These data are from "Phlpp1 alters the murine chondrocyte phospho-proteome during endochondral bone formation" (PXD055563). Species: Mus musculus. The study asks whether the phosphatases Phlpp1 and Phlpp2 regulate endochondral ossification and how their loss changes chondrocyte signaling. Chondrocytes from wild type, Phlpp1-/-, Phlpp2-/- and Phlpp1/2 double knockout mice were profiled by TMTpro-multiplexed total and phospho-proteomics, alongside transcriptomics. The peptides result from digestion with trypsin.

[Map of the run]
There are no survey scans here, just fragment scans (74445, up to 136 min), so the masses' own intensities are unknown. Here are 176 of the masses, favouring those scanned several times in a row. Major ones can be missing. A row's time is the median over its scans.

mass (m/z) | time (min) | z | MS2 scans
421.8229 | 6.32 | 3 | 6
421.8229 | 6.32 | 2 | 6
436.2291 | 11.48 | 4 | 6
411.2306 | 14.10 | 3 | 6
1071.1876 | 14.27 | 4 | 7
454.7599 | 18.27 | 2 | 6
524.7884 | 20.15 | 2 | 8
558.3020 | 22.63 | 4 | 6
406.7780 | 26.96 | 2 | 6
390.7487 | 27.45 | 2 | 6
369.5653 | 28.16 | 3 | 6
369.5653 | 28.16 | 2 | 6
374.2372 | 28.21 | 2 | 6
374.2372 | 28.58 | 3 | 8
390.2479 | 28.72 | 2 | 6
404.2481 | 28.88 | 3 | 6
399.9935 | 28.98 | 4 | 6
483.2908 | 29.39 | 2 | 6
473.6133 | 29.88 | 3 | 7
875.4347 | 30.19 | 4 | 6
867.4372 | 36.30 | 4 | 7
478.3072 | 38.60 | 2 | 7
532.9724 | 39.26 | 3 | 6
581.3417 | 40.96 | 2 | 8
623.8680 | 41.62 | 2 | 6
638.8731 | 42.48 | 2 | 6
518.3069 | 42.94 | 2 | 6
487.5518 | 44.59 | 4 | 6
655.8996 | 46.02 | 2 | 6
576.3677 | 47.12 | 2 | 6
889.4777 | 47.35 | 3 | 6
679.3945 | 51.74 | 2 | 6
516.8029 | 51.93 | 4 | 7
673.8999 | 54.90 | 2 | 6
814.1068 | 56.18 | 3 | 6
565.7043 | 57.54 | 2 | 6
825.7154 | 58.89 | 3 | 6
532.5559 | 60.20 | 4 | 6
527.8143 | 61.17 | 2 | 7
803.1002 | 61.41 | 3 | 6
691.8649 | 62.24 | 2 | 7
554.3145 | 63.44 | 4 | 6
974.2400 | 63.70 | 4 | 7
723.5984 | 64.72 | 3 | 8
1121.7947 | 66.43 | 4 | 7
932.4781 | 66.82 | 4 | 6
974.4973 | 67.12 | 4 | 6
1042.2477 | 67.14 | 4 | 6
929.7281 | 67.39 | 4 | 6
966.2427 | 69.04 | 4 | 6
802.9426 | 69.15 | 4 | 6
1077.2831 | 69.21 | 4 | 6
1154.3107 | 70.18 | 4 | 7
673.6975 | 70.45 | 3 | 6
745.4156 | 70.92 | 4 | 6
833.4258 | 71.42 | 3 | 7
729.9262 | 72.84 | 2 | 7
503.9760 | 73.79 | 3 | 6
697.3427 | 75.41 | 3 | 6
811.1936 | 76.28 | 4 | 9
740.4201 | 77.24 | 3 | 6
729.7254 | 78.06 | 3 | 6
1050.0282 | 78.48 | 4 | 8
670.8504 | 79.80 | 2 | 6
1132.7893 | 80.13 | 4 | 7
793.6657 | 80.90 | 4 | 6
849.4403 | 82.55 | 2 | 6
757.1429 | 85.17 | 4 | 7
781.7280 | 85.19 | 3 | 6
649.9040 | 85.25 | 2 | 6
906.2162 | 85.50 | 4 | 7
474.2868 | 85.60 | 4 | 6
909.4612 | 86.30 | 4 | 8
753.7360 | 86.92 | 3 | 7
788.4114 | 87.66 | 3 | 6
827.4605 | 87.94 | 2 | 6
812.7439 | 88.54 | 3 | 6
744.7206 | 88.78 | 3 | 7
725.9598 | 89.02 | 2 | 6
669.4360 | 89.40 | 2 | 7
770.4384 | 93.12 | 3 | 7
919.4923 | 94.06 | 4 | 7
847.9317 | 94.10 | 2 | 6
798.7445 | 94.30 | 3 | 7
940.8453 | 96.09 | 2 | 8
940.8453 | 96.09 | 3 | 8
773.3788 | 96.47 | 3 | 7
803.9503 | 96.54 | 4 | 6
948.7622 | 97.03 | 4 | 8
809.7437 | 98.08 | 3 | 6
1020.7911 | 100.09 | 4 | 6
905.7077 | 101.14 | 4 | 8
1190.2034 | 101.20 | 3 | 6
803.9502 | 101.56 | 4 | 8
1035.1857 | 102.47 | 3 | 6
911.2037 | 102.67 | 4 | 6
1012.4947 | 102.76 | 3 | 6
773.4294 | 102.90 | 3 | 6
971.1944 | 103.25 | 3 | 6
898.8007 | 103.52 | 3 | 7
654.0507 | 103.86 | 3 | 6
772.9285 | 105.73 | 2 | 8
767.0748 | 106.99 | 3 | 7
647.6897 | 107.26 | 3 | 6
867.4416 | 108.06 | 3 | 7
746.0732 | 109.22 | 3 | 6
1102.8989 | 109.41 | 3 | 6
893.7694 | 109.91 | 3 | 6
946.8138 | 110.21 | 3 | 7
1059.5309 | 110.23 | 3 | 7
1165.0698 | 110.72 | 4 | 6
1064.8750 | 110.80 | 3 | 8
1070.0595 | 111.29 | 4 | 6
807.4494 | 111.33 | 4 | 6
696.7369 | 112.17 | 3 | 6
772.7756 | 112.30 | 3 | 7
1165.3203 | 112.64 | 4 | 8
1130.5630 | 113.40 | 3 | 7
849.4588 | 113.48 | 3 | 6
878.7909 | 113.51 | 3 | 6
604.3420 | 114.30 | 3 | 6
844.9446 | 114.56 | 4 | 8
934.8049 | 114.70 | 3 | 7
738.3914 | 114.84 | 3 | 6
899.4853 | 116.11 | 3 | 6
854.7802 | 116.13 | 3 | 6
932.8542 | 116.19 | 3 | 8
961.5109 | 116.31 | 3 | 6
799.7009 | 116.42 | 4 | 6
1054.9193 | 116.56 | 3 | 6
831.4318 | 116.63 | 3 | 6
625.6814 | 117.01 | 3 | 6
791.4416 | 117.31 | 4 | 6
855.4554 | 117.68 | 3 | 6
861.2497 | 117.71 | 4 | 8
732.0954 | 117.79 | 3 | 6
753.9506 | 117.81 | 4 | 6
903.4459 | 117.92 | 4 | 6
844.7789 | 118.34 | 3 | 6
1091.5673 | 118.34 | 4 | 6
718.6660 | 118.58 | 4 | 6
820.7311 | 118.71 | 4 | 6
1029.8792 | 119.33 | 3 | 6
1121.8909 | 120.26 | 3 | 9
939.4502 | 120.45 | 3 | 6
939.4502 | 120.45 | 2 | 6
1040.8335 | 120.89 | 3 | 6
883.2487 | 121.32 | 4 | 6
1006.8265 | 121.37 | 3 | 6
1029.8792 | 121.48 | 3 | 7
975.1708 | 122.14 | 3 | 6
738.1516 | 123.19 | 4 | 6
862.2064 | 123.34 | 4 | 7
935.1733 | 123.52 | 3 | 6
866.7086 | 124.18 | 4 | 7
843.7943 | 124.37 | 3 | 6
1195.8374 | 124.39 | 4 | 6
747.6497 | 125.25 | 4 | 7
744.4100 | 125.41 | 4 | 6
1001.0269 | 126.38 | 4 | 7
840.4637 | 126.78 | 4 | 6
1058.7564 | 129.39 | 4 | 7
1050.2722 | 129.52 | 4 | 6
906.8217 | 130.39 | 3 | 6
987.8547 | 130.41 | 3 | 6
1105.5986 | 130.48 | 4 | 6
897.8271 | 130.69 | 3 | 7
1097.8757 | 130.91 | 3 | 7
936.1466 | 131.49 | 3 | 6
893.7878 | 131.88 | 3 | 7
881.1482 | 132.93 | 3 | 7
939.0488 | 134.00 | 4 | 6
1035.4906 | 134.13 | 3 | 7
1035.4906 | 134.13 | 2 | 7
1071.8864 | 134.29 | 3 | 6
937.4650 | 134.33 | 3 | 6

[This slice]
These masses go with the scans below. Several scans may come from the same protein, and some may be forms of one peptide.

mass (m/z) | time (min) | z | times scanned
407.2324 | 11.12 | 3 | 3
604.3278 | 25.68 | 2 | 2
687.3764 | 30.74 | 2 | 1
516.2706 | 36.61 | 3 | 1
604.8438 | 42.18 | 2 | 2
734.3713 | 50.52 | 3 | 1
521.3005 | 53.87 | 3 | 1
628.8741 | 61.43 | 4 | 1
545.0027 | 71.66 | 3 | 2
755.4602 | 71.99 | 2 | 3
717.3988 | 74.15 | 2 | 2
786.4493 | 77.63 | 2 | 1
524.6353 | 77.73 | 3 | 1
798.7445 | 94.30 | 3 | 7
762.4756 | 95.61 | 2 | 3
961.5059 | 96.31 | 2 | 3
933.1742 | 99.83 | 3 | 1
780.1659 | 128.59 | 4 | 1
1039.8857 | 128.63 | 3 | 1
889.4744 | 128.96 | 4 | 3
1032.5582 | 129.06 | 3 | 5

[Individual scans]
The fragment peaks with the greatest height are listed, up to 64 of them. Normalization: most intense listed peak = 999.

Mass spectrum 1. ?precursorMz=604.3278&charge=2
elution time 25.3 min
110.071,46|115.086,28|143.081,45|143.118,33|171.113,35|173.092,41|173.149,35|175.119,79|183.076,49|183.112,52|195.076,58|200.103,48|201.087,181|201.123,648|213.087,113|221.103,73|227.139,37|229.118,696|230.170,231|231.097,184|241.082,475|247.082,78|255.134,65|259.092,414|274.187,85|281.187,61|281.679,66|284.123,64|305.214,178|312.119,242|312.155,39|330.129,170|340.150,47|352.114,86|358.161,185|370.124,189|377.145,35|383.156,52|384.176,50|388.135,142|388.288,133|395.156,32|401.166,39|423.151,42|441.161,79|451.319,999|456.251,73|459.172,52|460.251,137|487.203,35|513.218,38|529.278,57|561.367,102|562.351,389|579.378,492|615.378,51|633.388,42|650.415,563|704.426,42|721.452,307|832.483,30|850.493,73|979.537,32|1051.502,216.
Assignment: VEEEAAQK(+304.21) [confident]
Peaks accounted for: y1 = 451.319, y2 = 579.378, y3 = 650.415, y4 = 721.452, y5 = 850.493, y6 = 979.537, b2 = 229.118, b3 = 358.161, b4 = 487.203, y2-H2O = 561.367, y2-NH3 = 562.351, y3-NH3 = 633.388, y4-NH3 = 704.426, y5-H2O = 832.483, b3-H2O = 340.150, a2 = 201.123, AA-CO internal = 115.086, AA internal = 143.081, EA-CO internal = 173.092, EA-H2O internal = 183.076, AQ internal = 200.103, EA internal = 201.087, EE-CO internal = 231.097, EE-H2O internal = 241.082, EE internal = 259.092, EEA-H2O internal = 312.119, EEA internal = 330.129, EEE-H2O internal = 370.124, EEE internal = 388.135, EEAA internal = 401.166, EEEA internal = 459.172, tag ion = 305.214

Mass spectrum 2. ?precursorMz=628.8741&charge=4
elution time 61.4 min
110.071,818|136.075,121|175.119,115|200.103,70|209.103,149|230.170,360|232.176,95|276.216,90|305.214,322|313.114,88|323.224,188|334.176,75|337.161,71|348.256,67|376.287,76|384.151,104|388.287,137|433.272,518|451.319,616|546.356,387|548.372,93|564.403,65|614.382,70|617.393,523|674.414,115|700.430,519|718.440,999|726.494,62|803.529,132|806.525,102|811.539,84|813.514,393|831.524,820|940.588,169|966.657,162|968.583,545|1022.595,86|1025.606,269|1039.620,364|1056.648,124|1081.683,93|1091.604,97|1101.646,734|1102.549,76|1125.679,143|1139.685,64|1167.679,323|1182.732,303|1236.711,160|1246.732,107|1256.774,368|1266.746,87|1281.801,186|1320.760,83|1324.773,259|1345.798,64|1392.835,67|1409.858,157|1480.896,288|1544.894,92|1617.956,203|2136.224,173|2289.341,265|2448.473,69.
Assignment: (+304.21)-QIATLHAQVTDM(+15.99)K(+304.21)K(+304.21) [confident]
Peaks accounted for: y1 = 451.319, y5 = 1246.732, y6 = 1345.798, y8 = 1544.894, b1 = 433.272, b2 = 546.356, b3 = 617.393, b4 = 718.440, b5 = 831.524, b6 = 968.583, b7 = 1039.620, b8 = 1167.679, b9 = 1266.746, y3-CH4SO = 966.657, y4-CH4SO = 1081.683, y5-CH4SO = 1182.732, y6-CH4SO = 1281.801, y7-CH4SO = 1409.858, y8-CH4SO = 1480.896, y9-CH4SO = 1617.956, b4-H2O = 700.430, b5-H2O = 813.514, b7-NH3 = 1022.595, a5 = 803.529, a6 = 940.588, a8 = 1139.685, AQ internal = 200.103, HA internal = 209.103, HAQ internal = 337.161, immonium H = 110.071, tag ion = 305.214

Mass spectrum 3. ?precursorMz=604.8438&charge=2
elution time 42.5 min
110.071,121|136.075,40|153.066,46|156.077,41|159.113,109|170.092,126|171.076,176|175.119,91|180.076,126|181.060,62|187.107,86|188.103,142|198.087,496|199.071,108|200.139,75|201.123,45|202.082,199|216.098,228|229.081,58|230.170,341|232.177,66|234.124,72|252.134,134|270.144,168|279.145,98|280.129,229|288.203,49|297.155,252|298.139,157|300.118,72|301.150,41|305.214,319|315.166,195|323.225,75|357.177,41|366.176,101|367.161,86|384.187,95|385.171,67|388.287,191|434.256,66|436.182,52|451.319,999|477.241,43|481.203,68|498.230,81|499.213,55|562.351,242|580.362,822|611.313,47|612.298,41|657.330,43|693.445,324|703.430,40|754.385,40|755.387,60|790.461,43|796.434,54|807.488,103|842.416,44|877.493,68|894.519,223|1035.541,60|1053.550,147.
Assignment: QSVSNLEK(+304.21) [confident]
Peaks accounted for: y1 = 451.319, y2 = 580.362, y3 = 693.445, y4 = 807.488, y5 = 894.519, b2 = 216.098, b3 = 315.166, y2-H2O = 562.351, y4-NH3 = 790.461, y5-NH3 = 877.493, b2-H2O = 198.087, b2-NH3 = 199.071, b3-H2O = 297.155, b3-NH3 = 298.139, b4-H2O = 384.187, b4-NH3 = 385.171, b5-H2O = 498.230, b5-NH3 = 499.213, b6-H2O = 611.313, b6-NH3 = 612.298, a2 = 188.103, SV-CO internal = 159.113, SV internal = 187.107, SN internal = 202.082, VSN internal = 301.150, NLE internal = 357.177, tag ion = 305.214

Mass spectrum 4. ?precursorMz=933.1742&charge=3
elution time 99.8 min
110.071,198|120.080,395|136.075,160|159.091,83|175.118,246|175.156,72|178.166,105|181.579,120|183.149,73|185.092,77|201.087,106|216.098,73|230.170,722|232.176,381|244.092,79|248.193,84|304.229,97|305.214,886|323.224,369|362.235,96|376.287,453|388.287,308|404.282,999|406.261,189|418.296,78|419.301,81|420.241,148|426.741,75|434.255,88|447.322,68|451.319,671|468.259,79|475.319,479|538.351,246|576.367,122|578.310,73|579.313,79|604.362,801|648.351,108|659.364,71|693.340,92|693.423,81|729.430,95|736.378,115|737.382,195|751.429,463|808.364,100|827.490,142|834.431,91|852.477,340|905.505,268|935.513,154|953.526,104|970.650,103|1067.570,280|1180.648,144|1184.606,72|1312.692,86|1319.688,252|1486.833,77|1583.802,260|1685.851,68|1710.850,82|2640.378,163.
Assignment: (+304.21)-VAEFTTNLMEEEEK(+304.21)SK(+304.21) [confident]
Peaks accounted for: y1 = 451.319, y2 = 538.351, y3 = 970.650, y7 = 1486.833, b1 = 404.282, b2 = 475.319, b3 = 604.362, b4 = 751.429, b5 = 852.477, b6 = 953.526, b7 = 1067.570, b8 = 1180.648, b6-H2O = 935.513, a1 = 376.287, a2 = 447.322, a3 = 576.367, AE internal = 201.087, TN internal = 216.098, immonium F = 120.080, tag ion = 305.214

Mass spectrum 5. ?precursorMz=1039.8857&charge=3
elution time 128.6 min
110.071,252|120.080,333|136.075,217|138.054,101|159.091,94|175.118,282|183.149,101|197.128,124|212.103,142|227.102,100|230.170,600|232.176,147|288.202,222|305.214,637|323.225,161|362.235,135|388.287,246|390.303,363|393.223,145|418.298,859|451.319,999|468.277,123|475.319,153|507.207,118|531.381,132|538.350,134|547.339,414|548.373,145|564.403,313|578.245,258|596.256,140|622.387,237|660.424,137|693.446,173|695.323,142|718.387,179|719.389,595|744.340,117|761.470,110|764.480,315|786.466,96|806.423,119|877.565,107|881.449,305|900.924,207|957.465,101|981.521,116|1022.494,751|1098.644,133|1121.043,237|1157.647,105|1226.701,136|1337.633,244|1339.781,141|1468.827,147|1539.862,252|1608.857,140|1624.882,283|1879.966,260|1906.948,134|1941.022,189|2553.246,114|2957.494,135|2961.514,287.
Assignment: no peptide assigned

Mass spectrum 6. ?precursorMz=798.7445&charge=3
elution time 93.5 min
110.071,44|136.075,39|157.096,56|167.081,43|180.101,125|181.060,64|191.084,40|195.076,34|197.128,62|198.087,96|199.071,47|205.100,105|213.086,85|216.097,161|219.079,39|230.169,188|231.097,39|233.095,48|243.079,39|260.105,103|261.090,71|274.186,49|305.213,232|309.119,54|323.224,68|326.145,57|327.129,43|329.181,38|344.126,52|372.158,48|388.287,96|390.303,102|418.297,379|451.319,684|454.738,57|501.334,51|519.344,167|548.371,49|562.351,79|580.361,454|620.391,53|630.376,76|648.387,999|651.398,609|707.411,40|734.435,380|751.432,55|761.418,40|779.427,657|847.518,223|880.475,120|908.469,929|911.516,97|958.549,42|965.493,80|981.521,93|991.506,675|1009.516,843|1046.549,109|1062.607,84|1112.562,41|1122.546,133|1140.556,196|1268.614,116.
Assignment: (+304.21)-LTEMETMQSQLM(+15.99)AEK(+304.21) [confident]
Peaks accounted for: y1 = 451.319, y2 = 580.361, y3 = 651.398, y5 = 911.516, b1 = 418.297, b2 = 519.344, b3 = 648.387, b4 = 779.427, b5 = 908.469, b6 = 1009.516, b7 = 1140.556, b8 = 1268.614, y2-H2O = 562.351, y4-CH4SO = 734.435, y5-CH4SO = 847.518, y7-CH4SO = 1062.607, b2-H2O = 501.334, b3-H2O = 630.376, b4-H2O = 761.418, b6-H2O = 991.506, b7-H2O = 1122.546, a1 = 390.303, a3 = 620.391, a4 = 751.432, a5 = 880.475, a6 = 981.521, a7 = 1112.562, M(+15.99)A-CO internal = 191.084, QS-H2O internal = 198.087, TM-CO internal = 205.100, TE-H2O internal = 213.086, QS internal = 216.097, M(+15.99)A internal = 219.079, TE internal = 231.097, TM internal = 233.095, EM-H2O internal = 243.079, MQ internal = 260.105, EM internal = 261.090, SQL internal = 329.181, tag ion = 305.213

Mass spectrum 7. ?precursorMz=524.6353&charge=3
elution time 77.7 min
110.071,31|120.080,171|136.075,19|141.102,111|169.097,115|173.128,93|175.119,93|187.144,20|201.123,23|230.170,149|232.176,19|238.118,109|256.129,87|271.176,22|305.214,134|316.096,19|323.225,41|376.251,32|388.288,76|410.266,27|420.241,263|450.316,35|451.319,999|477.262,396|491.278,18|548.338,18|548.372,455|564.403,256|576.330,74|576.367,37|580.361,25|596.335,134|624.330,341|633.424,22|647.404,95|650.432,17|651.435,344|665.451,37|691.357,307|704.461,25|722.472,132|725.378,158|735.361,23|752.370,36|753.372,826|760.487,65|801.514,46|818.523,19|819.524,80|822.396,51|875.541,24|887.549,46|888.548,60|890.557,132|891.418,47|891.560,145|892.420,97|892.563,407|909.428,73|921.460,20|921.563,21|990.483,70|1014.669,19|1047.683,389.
Assignment: (+304.21)-N(+0.98)GFEPASLK(+304.21) [confident]
Peaks accounted for: y1 = 451.319, y2 = 564.403, y3 = 651.435, y4 = 722.472, y5 = 819.524, y5++ = 410.266, b1 = 420.241, b2 = 477.262, b3 = 624.330, b4 = 753.372, b6 = 921.460, y3-H2O = 633.424, y4-H2O = 704.461, y5-H2O = 801.514, b4-H2O = 735.361, b7-H2O = 990.483, a3 = 596.335, a4 = 725.378, PA-CO internal = 141.102, PA internal = 169.097, SL-CO internal = 173.128, SL internal = 201.123, PAS-H2O internal = 238.118, PAS internal = 256.129, immonium F = 120.080, tag ion = 305.214

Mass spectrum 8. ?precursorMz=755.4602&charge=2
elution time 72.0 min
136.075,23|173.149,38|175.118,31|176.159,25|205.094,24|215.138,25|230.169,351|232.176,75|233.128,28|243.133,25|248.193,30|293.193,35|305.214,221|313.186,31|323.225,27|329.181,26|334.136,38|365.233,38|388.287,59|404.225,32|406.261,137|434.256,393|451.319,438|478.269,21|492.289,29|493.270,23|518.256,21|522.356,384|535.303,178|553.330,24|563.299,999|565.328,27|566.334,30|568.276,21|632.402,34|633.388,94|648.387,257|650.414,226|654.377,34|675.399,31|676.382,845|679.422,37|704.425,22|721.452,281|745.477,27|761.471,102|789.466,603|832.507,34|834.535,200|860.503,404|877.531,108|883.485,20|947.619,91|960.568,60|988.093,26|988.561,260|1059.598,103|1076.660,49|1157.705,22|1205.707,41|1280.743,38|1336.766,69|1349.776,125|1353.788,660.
Assignment: (+304.21)-EEILAQAK(+304.21) [confident]
Peaks accounted for: y1 = 451.319, y2 = 522.356, y3 = 650.414, y4 = 721.452, y5 = 834.535, y6 = 947.619, y7 = 1076.660, b1 = 434.256, b2 = 563.299, b3 = 676.382, b4 = 789.466, b5 = 860.503, b6 = 988.561, b7 = 1059.598, y3-H2O = 632.402, y3-NH3 = 633.388, y4-NH3 = 704.425, a1 = 406.261, a2 = 535.303, a3 = 648.387, a4 = 761.471, a5 = 832.507, a6 = 960.568, EI-CO internal = 215.138, EI internal = 243.133, LAQ internal = 313.186, tag ion = 305.214

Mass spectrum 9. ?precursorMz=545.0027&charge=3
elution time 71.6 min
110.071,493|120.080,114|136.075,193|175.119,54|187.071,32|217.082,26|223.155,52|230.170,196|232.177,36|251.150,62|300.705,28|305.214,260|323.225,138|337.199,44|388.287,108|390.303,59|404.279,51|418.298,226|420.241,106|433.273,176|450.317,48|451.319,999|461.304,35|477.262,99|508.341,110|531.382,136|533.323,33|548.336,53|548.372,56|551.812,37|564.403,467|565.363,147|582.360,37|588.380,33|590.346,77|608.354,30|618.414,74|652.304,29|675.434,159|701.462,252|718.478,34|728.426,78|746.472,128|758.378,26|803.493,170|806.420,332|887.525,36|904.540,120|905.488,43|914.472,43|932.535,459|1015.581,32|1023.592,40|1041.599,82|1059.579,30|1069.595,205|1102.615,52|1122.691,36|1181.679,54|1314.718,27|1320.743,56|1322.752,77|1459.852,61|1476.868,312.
Assignment: (+304.21)-LLSGAGEHLK(+304.21) [confident]
Peaks accounted for: y1 = 451.319, y2 = 564.403, y3 = 701.462, y5 = 887.525, y7 = 1015.581, y8 = 1102.615, y8++ = 551.812, y9++ = 608.354, b1 = 418.298, b2 = 531.382, b3 = 618.414, b4 = 675.434, b5 = 746.472, b6 = 803.493, b7 = 932.535, b8 = 1069.595, a1 = 390.303, a5 = 718.478, a7 = 904.540, a8 = 1041.599, GE internal = 187.071, HL-CO internal = 223.155, HL internal = 251.150, immonium H = 110.071, tag ion = 305.214

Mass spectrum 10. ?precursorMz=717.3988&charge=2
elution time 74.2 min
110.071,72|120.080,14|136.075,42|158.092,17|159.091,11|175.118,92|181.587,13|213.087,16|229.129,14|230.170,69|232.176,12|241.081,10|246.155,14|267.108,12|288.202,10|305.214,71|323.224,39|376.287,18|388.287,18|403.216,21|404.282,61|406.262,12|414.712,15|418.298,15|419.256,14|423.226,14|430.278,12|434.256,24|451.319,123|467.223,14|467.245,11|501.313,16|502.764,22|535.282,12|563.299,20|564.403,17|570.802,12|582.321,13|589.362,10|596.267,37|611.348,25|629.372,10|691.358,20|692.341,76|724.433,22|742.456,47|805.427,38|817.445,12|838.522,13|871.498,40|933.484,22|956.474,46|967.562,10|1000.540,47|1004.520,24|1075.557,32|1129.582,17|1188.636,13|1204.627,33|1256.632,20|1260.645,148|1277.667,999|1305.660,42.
Assignment: (+304.21)-EEELQAALAR [confident]
Peaks accounted for: y1 = 175.118, y2 = 246.155, y4 = 430.278, y5 = 501.313, y6 = 629.372, y7 = 742.456, y8 = 871.498, y9 = 1000.540, b1 = 434.256, b2 = 563.299, b3 = 692.341, b4 = 805.427, b5 = 933.484, b6 = 1004.520, b7 = 1075.557, b8 = 1188.636, y1-NH3 = 158.092, y2-NH3 = 229.129, a1 = 406.262, tag ion = 305.214

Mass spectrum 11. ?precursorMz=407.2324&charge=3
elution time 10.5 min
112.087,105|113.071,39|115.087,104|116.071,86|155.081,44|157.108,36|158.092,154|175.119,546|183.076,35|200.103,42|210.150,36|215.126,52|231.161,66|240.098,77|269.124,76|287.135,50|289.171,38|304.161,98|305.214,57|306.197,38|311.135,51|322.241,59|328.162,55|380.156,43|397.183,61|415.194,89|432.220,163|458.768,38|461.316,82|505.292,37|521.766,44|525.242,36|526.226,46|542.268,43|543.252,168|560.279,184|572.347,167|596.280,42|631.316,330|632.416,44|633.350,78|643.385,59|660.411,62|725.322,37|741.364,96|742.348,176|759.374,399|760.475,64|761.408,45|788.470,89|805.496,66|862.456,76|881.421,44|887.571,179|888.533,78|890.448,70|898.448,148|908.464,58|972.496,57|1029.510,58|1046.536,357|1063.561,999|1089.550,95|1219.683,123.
Assignment: (+304.21)-RQAQQER [confident]
Peaks accounted for: y1 = 175.119, y2 = 304.161, y3 = 432.220, y4 = 560.279, y5 = 631.316, y6 = 759.374, b1 = 461.316, b1++ = 231.161, b3 = 660.411, b4 = 788.470, b5++ = 458.768, y1-H2O = 157.108, y1-NH3 = 158.092, y2-NH3 = 287.135, y3-NH3 = 415.194, y4-H2O = 542.268, y4-NH3 = 543.252, y6-H2O = 741.364, y6-NH3 = 742.348, b2-NH3 = 572.347, b3-NH3 = 643.385, a3 = 632.416, a4 = 760.475, precursor = 1219.683, QA internal = 200.103, QAQ internal = 328.162, immonium R-NH3 = 112.087, tag ion = 305.214

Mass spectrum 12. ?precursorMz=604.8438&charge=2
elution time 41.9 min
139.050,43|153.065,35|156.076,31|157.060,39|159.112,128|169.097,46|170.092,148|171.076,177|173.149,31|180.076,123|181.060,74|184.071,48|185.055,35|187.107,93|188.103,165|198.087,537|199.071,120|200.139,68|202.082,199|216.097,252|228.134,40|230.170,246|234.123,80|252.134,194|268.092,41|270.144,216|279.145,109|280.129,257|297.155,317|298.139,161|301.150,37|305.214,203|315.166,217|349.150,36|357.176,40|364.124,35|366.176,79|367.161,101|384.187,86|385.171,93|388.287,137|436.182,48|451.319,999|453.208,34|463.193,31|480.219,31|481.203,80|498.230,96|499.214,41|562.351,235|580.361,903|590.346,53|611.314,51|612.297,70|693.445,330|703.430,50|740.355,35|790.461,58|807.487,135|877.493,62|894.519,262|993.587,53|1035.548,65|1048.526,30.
Same precursor as scan 3. Recurring here: that scan's b2, b3, y1, y2, y3, y4 and y5.
Assignment: QSVSNLEK(+304.21) [confident]
Peaks accounted for: y1 = 451.319, y2 = 580.361, y3 = 693.445, y4 = 807.487, y5 = 894.519, y6 = 993.587, b2 = 216.097, b3 = 315.166, y2-H2O = 562.351, y4-NH3 = 790.461, y5-NH3 = 877.493, b2-H2O = 198.087, b2-NH3 = 199.071, b3-H2O = 297.155, b3-NH3 = 298.139, b4-H2O = 384.187, b4-NH3 = 385.171, b5-H2O = 498.230, b5-NH3 = 499.214, b6-H2O = 611.314, b6-NH3 = 612.297, b7-H2O = 740.355, a2 = 188.103, SV-CO internal = 159.112, SV-H2O internal = 169.097, SN-H2O internal = 184.071, SV internal = 187.107, NL-CO internal = 200.139, SN internal = 202.082, NL internal = 228.134, VSN internal = 301.150, NLE internal = 357.176, tag ion = 305.214

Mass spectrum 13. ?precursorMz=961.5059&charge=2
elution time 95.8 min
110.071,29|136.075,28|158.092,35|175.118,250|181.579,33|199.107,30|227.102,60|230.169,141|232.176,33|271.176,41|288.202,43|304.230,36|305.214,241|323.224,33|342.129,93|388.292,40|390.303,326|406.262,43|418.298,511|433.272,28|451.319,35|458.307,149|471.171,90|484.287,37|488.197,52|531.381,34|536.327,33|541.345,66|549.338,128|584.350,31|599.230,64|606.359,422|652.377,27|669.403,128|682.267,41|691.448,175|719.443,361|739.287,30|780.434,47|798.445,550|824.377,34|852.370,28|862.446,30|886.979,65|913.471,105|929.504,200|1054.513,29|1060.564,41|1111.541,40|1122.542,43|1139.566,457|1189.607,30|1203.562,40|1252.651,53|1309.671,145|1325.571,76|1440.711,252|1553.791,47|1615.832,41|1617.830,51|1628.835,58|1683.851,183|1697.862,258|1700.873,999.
Assignment: (+304.21)-IMGIPEDEQM(+15.99)GLLR [confident]
Peaks accounted for: y1 = 175.118, y2 = 288.202, y4 = 458.307, y7 = 862.446, y10 = 1203.562, b1 = 418.298, b2 = 549.338, b3 = 606.359, b4 = 719.443, b7 = 1060.564, b8 = 1189.607, y1-NH3 = 158.092, y2-NH3 = 271.176, y5-CH4SO = 541.345, y6-CH4SO = 669.403, y7-CH4SO = 798.445, y8-CH4SO = 913.471, y10-CH4SO = 1139.566, y11-CH4SO = 1252.651, y12-CH4SO = 1309.671, y13-CH4SO = 1440.711, a1 = 390.303, a4 = 691.448, precursor-CH4SO++ = 929.504, PED internal = 342.129, PEDE internal = 471.171, PEDEQ internal = 599.230, tag ion = 305.214

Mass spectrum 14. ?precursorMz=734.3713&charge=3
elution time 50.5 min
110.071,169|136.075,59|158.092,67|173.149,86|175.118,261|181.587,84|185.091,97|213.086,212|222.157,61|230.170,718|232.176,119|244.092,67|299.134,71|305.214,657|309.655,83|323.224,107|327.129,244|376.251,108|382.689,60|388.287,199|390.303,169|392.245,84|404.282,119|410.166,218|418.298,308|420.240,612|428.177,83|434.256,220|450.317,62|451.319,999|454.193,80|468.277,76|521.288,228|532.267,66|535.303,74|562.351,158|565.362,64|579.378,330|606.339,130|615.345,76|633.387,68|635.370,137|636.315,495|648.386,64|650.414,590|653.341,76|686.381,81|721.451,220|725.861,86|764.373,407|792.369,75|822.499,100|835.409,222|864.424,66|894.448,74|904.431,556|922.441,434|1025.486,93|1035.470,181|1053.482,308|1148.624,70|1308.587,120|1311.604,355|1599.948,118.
Assignment: (+304.21)-N(+0.98)TDQASMPDNTAAQK(+304.21) [confident]
Peaks accounted for: y1 = 451.319, y2 = 579.378, y3 = 650.414, y4 = 721.451, y5 = 822.499, y8 = 1148.624, b1 = 420.240, b2 = 521.288, b3 = 636.315, b4 = 764.373, b5 = 835.409, b6 = 922.441, b7 = 1053.482, y2-NH3 = 562.351, y3-NH3 = 633.387, b6-H2O = 904.431, b7-H2O = 1035.470, a1 = 392.245, a6 = 894.448, a7 = 1025.486, PD-CO internal = 185.091, PD internal = 213.086, DQ internal = 244.092, PDN internal = 327.129, PDNT internal = 428.177, tag ion = 305.214

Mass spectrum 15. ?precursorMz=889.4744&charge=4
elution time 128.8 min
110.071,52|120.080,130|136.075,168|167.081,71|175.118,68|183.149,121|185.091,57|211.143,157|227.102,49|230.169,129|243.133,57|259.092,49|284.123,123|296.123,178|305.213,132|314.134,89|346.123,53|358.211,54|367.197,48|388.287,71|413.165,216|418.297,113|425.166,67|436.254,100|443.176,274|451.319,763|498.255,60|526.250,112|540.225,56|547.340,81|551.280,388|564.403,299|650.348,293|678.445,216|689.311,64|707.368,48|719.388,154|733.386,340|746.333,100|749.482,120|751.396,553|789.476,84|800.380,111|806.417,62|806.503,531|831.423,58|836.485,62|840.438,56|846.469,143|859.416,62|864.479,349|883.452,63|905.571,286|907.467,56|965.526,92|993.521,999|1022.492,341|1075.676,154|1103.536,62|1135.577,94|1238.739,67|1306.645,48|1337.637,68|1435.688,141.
Assignment: (+304.21)-LEGDSTDLSDQIAELQAQIAELK(+304.21)M(+15.99)QLA [probable]
Peaks accounted for: b1 = 418.297, b2 = 547.340, b4 = 719.388, b5 = 806.417, b6 = 907.467, b7 = 1022.492, b8 = 1135.577, b10 = 1337.637, tag ion = 305.213

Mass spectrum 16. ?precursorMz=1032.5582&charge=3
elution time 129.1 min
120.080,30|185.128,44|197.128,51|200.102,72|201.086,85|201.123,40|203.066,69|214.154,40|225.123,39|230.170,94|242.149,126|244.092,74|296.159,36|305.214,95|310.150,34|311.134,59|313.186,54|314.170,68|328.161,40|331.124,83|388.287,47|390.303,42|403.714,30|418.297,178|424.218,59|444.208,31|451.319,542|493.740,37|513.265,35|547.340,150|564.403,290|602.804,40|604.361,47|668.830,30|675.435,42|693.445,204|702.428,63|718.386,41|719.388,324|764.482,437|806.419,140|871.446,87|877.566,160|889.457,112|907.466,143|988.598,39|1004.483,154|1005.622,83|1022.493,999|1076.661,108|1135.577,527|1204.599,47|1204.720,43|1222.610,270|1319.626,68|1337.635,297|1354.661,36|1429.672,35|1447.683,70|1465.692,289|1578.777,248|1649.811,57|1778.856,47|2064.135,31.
Against scan 15, this peptide measures about 459.22 Da lighter. Recurring here: scan 15's b1, b2, b4, b5, b6, b7, b8 and b10.
Assignment: (+304.21)-LEGDSTDLSDQIAELQAQIAELK(+304.21) [confident]
Peaks accounted for: y1 = 451.319, y2 = 564.403, y3 = 693.445, y4 = 764.482, y5 = 877.566, y6 = 1005.622, y7 = 1076.661, y8 = 1204.720, b1 = 418.297, b2 = 547.340, b3 = 604.361, b4 = 719.388, b5 = 806.419, b6 = 907.466, b7 = 1022.493, b8 = 1135.577, b9 = 1222.610, b10 = 1337.635, b11 = 1465.692, b12 = 1578.777, b13 = 1649.811, b14 = 1778.856, y3-H2O = 675.435, y6-NH3 = 988.598, b6-H2O = 889.457, b7-H2O = 1004.483, b9-H2O = 1204.599, b10-H2O = 1319.626, b11-H2O = 1447.683, a1 = 390.303, IA internal = 185.128, QA internal = 200.102, AE internal = 201.086, LS internal = 201.123, DS internal = 203.066, QI-CO internal = 214.154, QI internal = 242.149, DQ internal = 244.092, IAE-H2O internal = 296.159, QIA internal = 313.186, IAE internal = 314.170, QAQ internal = 328.161, SDQ internal = 331.124, LSDQ internal = 444.208, tag ion = 305.214

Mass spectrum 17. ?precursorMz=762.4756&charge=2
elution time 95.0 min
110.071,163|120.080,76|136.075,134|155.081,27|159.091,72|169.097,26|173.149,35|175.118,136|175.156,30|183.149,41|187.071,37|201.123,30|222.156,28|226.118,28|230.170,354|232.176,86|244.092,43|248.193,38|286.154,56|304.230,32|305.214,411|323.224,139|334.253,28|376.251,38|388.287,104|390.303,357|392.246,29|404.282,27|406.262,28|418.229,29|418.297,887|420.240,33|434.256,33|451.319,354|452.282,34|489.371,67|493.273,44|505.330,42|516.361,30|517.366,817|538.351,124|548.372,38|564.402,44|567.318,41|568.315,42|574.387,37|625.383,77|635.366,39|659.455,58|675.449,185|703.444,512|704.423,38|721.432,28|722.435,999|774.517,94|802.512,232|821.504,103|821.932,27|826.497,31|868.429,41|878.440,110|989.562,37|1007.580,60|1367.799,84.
Assignment: (+304.21)-LVWVPSSK(+304.21) [confident]
Peaks accounted for: y1 = 451.319, y2 = 538.351, y3 = 625.383, y4 = 722.435, y5 = 821.504, y6 = 1007.580, b1 = 418.297, b2 = 517.366, b3 = 703.444, b4 = 802.512, y4-H2O = 704.423, a1 = 390.303, a2 = 489.371, a3 = 675.449, a4 = 774.517, VW internal = 286.154, immonium W = 159.091, tag ion = 305.214

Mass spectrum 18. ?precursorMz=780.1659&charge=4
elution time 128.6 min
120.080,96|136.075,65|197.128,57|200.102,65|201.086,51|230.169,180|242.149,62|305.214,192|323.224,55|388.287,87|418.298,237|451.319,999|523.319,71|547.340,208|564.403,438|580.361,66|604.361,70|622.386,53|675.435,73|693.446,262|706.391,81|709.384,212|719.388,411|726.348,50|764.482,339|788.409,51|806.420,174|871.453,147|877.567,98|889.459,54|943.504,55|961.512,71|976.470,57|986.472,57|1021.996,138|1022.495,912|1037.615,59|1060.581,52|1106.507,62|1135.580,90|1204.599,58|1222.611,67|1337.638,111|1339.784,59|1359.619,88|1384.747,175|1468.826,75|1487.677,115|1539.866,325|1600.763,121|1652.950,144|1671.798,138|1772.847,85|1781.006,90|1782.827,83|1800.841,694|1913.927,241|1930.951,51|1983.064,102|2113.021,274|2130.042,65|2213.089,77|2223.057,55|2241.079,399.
Against scan 16, this peptide measures about 21.98 Da heavier. Shared peaks include that scan's b8, b9, b10, y1, y2, y3, y4 and y5. Shifted by that mass: scan 16's b14 to 1800.841.
Assignment: (+304.21)-LEGDSTDLSDQIAELQAQIAELK(+304.21) with a sodium ion in place of a proton (+21.982 Da) (unlocalised) [probable]
Peaks accounted for: y1 = 451.319, y2 = 564.403, y3 = 693.446, y4 = 764.482, y5 = 877.567, y10 = 1468.826, y11 = 1539.866, y12 = 1652.950, y13 = 1781.006, y15 = 1983.064, b1 = 418.298, b2 = 547.340, b3 = 604.361, b4 = 719.388, b5 = 806.420, b7 = 1022.495, b8 = 1135.580, b9 = 1222.611, b10 = 1337.638, b14 = 1800.841, b15 = 1913.927, b17 = 2113.021, b18 = 2241.079, y3-H2O = 675.435, b5-H2O = 788.409, b6-H2O = 889.459, b9-H2O = 1204.599, b14-H2O = 1782.827, b18-H2O = 2223.057, a14 = 1772.847, a18 = 2213.089, QA internal = 200.102, AE internal = 201.086, QI internal = 242.149, tag ion = 305.214

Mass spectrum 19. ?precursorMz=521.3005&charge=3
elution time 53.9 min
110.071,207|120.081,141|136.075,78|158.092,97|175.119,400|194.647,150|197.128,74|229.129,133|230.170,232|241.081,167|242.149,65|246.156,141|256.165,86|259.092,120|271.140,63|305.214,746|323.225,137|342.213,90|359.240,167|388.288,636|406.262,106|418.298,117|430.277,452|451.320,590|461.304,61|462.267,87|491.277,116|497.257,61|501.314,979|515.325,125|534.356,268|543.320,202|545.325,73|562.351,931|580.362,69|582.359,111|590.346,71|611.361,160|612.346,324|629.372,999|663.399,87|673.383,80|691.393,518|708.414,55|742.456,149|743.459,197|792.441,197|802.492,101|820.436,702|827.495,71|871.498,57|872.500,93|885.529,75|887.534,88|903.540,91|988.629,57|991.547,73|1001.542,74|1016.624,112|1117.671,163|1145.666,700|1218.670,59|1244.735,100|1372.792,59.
Compared with scan 10, this peptide measures about 128.10 Da heavier. Recurring here: scan 10's y1, y2, y4, y5, y6, y7 and y8. Moved by the same mass: scan 10's b1 to 562.351 (b2 here), b2 to 691.393 (b3 here), b3 to 820.436 (b4 here).
Assignment: K(+304.21)EEELQAALAR [probable]
Peaks accounted for: y1 = 175.119, y2 = 246.156, y3 = 359.240, y4 = 430.277, y5 = 501.314, y6 = 629.372, y7 = 742.456, y8 = 871.498, b2 = 562.351, b3 = 691.393, b4 = 820.436, y1-NH3 = 158.092, y2-NH3 = 229.129, y3-NH3 = 342.213, y6-NH3 = 612.346, b2-NH3 = 545.325, b3-H2O = 673.383, a2 = 534.356, a3 = 663.399, a4 = 792.441, EE-H2O internal = 241.081, LQ internal = 242.149, AAL internal = 256.165, EE internal = 259.092, QAA internal = 271.140, tag ion = 305.214

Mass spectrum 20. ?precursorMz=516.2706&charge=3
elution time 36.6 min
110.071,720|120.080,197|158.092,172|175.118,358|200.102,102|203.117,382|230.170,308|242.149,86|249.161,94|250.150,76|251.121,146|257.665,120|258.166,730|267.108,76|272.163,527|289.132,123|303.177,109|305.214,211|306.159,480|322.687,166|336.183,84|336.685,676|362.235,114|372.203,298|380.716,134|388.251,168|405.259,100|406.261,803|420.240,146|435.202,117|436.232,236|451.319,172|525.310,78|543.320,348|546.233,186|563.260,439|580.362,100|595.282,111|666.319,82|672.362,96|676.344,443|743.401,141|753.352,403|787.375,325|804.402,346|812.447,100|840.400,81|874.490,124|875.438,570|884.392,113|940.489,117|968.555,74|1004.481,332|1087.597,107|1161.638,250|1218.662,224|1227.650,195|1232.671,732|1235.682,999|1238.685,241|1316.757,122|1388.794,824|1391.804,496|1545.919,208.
Assignment: (+304.21)-THEAQIQEMR [confident]
Peaks accounted for: y1 = 175.118, y2 = 306.159, y3 = 435.202, y4 = 563.260, y5 = 676.344, y6 = 804.402, y7 = 875.438, y8 = 1004.481, b1 = 406.261, b2 = 543.320, b2++ = 272.163, b3 = 672.362, b3++ = 336.685, b4 = 743.401, b4++ = 372.203, b5++ = 436.232, y1-NH3 = 158.092, y2-NH3 = 289.132, y4-NH3 = 546.233, y6-NH3 = 787.375, b2-H2O = 525.310, AQ internal = 200.102, QI internal = 242.149, HE internal = 267.108, immonium H = 110.071, tag ion = 305.214

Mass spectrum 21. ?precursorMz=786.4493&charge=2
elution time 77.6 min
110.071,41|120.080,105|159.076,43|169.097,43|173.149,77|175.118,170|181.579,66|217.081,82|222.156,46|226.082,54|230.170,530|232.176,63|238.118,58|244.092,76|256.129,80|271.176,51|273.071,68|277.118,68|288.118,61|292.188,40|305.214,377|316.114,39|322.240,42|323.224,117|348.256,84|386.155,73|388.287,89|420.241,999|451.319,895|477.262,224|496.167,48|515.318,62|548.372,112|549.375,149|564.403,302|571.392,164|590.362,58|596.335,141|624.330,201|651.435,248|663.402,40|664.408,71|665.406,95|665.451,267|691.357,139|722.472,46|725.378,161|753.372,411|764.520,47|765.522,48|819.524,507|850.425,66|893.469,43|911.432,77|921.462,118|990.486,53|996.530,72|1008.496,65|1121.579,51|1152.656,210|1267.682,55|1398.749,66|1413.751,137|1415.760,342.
The same neutral mass as scan 7, at another charge and at about the same time. Recurring here: scan 7's b3, b4, b6, y1, y2, y3, y4 and y5.
Assignment: (+304.21)-N(+0.98)GFEPASLK(+304.21) [confident]
Peaks accounted for: y1 = 451.319, y2 = 564.403, y3 = 651.435, y4 = 722.472, y5 = 819.524, y8 = 1152.656, b1 = 420.241, b2 = 477.262, b3 = 624.330, b4 = 753.372, b5 = 850.425, b6 = 921.462, b7 = 1008.496, b8 = 1121.579, b7-H2O = 990.486, a3 = 596.335, a4 = 725.378, a6 = 893.469, AS internal = 159.076, PA internal = 169.097, PAS-H2O internal = 238.118, PAS internal = 256.129, FE internal = 277.118, immonium F = 120.080, tag ion = 305.214

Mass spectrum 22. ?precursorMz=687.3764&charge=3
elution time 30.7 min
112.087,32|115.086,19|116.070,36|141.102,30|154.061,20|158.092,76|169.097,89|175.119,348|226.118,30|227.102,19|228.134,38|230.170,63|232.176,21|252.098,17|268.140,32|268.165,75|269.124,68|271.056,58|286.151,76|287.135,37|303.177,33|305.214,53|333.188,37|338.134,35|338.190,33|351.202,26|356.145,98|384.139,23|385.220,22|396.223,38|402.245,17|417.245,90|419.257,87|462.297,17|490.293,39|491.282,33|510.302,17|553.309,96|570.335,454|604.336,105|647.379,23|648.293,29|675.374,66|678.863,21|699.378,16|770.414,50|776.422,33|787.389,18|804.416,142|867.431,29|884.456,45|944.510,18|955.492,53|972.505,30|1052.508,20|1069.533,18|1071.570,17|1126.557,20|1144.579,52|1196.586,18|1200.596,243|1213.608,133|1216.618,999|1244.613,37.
Assignment: unidentified

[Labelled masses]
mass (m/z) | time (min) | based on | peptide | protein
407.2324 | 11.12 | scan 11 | (+304.21)-RQAQQER | Myh9 (or a close relative)
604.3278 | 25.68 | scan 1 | VEEEAAQK(+304.21) | Myh9
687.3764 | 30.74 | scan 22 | unknown | -
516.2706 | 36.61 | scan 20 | (+304.21)-THEAQIQEMR | Myh9
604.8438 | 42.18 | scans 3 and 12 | QSVSNLEK(+304.21) | Myh9
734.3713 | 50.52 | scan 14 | (+304.21)-N(+0.98)TDQASMPDNTAAQK(+304.21) | Myh9 (or a close relative)
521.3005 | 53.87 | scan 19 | K(+304.21)EEELQAALAR | Myh9 (or a close relative)
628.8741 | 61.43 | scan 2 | (+304.21)-QIATLHAQVTDM(+15.99)K(+304.21)K(+304.21) | Myh9
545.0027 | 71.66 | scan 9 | (+304.21)-LLSGAGEHLK(+304.21) | Myh9 (or a close relative)
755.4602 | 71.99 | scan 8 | (+304.21)-EEILAQAK(+304.21) | Myh9
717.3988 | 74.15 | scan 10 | (+304.21)-EEELQAALAR | Myh9 (or a close relative)
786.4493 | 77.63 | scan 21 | (+304.21)-N(+0.98)GFEPASLK(+304.21) | Myh9
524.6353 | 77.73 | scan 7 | (+304.21)-N(+0.98)GFEPASLK(+304.21) | Myh9
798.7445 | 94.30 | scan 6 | (+304.21)-LTEMETMQSQLM(+15.99)AEK(+304.21) | Myh9
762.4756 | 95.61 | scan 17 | (+304.21)-LVWVPSSK(+304.21) | Myh9
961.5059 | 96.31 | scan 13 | (+304.21)-IMGIPEDEQM(+15.99)GLLR | Myh9
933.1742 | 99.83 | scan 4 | (+304.21)-VAEFTTNLMEEEEK(+304.21)SK(+304.21) | Myh9
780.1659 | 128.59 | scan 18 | (+304.21)-LEGDSTDLSDQIAELQAQIAELK(+304.21) plus a sodium ion in place of a proton (+21.982 Da), site not determined | Myh9
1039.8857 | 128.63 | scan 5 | unknown | -
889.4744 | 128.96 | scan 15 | (+304.21)-LEGDSTDLSDQIAELQAQIAELK(+304.21)M(+15.99)QLA | Myh9
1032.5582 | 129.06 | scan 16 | (+304.21)-LEGDSTDLSDQIAELQAQIAELK(+304.21) | Myh9

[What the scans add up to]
- Scans 1, 2, 3, 4, 6, 7, 8, 9, 10, 11, 12, 13, 14, 15, 16, 17, 18, 19, 20 and 21: 17 peptides of Myosin-9 (Myh9, Q8VDD5). These scans cover residues 31-47, 280-289, 328-341, 359-373, 868-882, 1001-1016, 1053-1079, 1081-1099, 1182-1191, 1358-1371, 1434-1441, 1662-1669 and 1697-1703 of its 1960 residues. 5 of the peptides could also come from a close relative.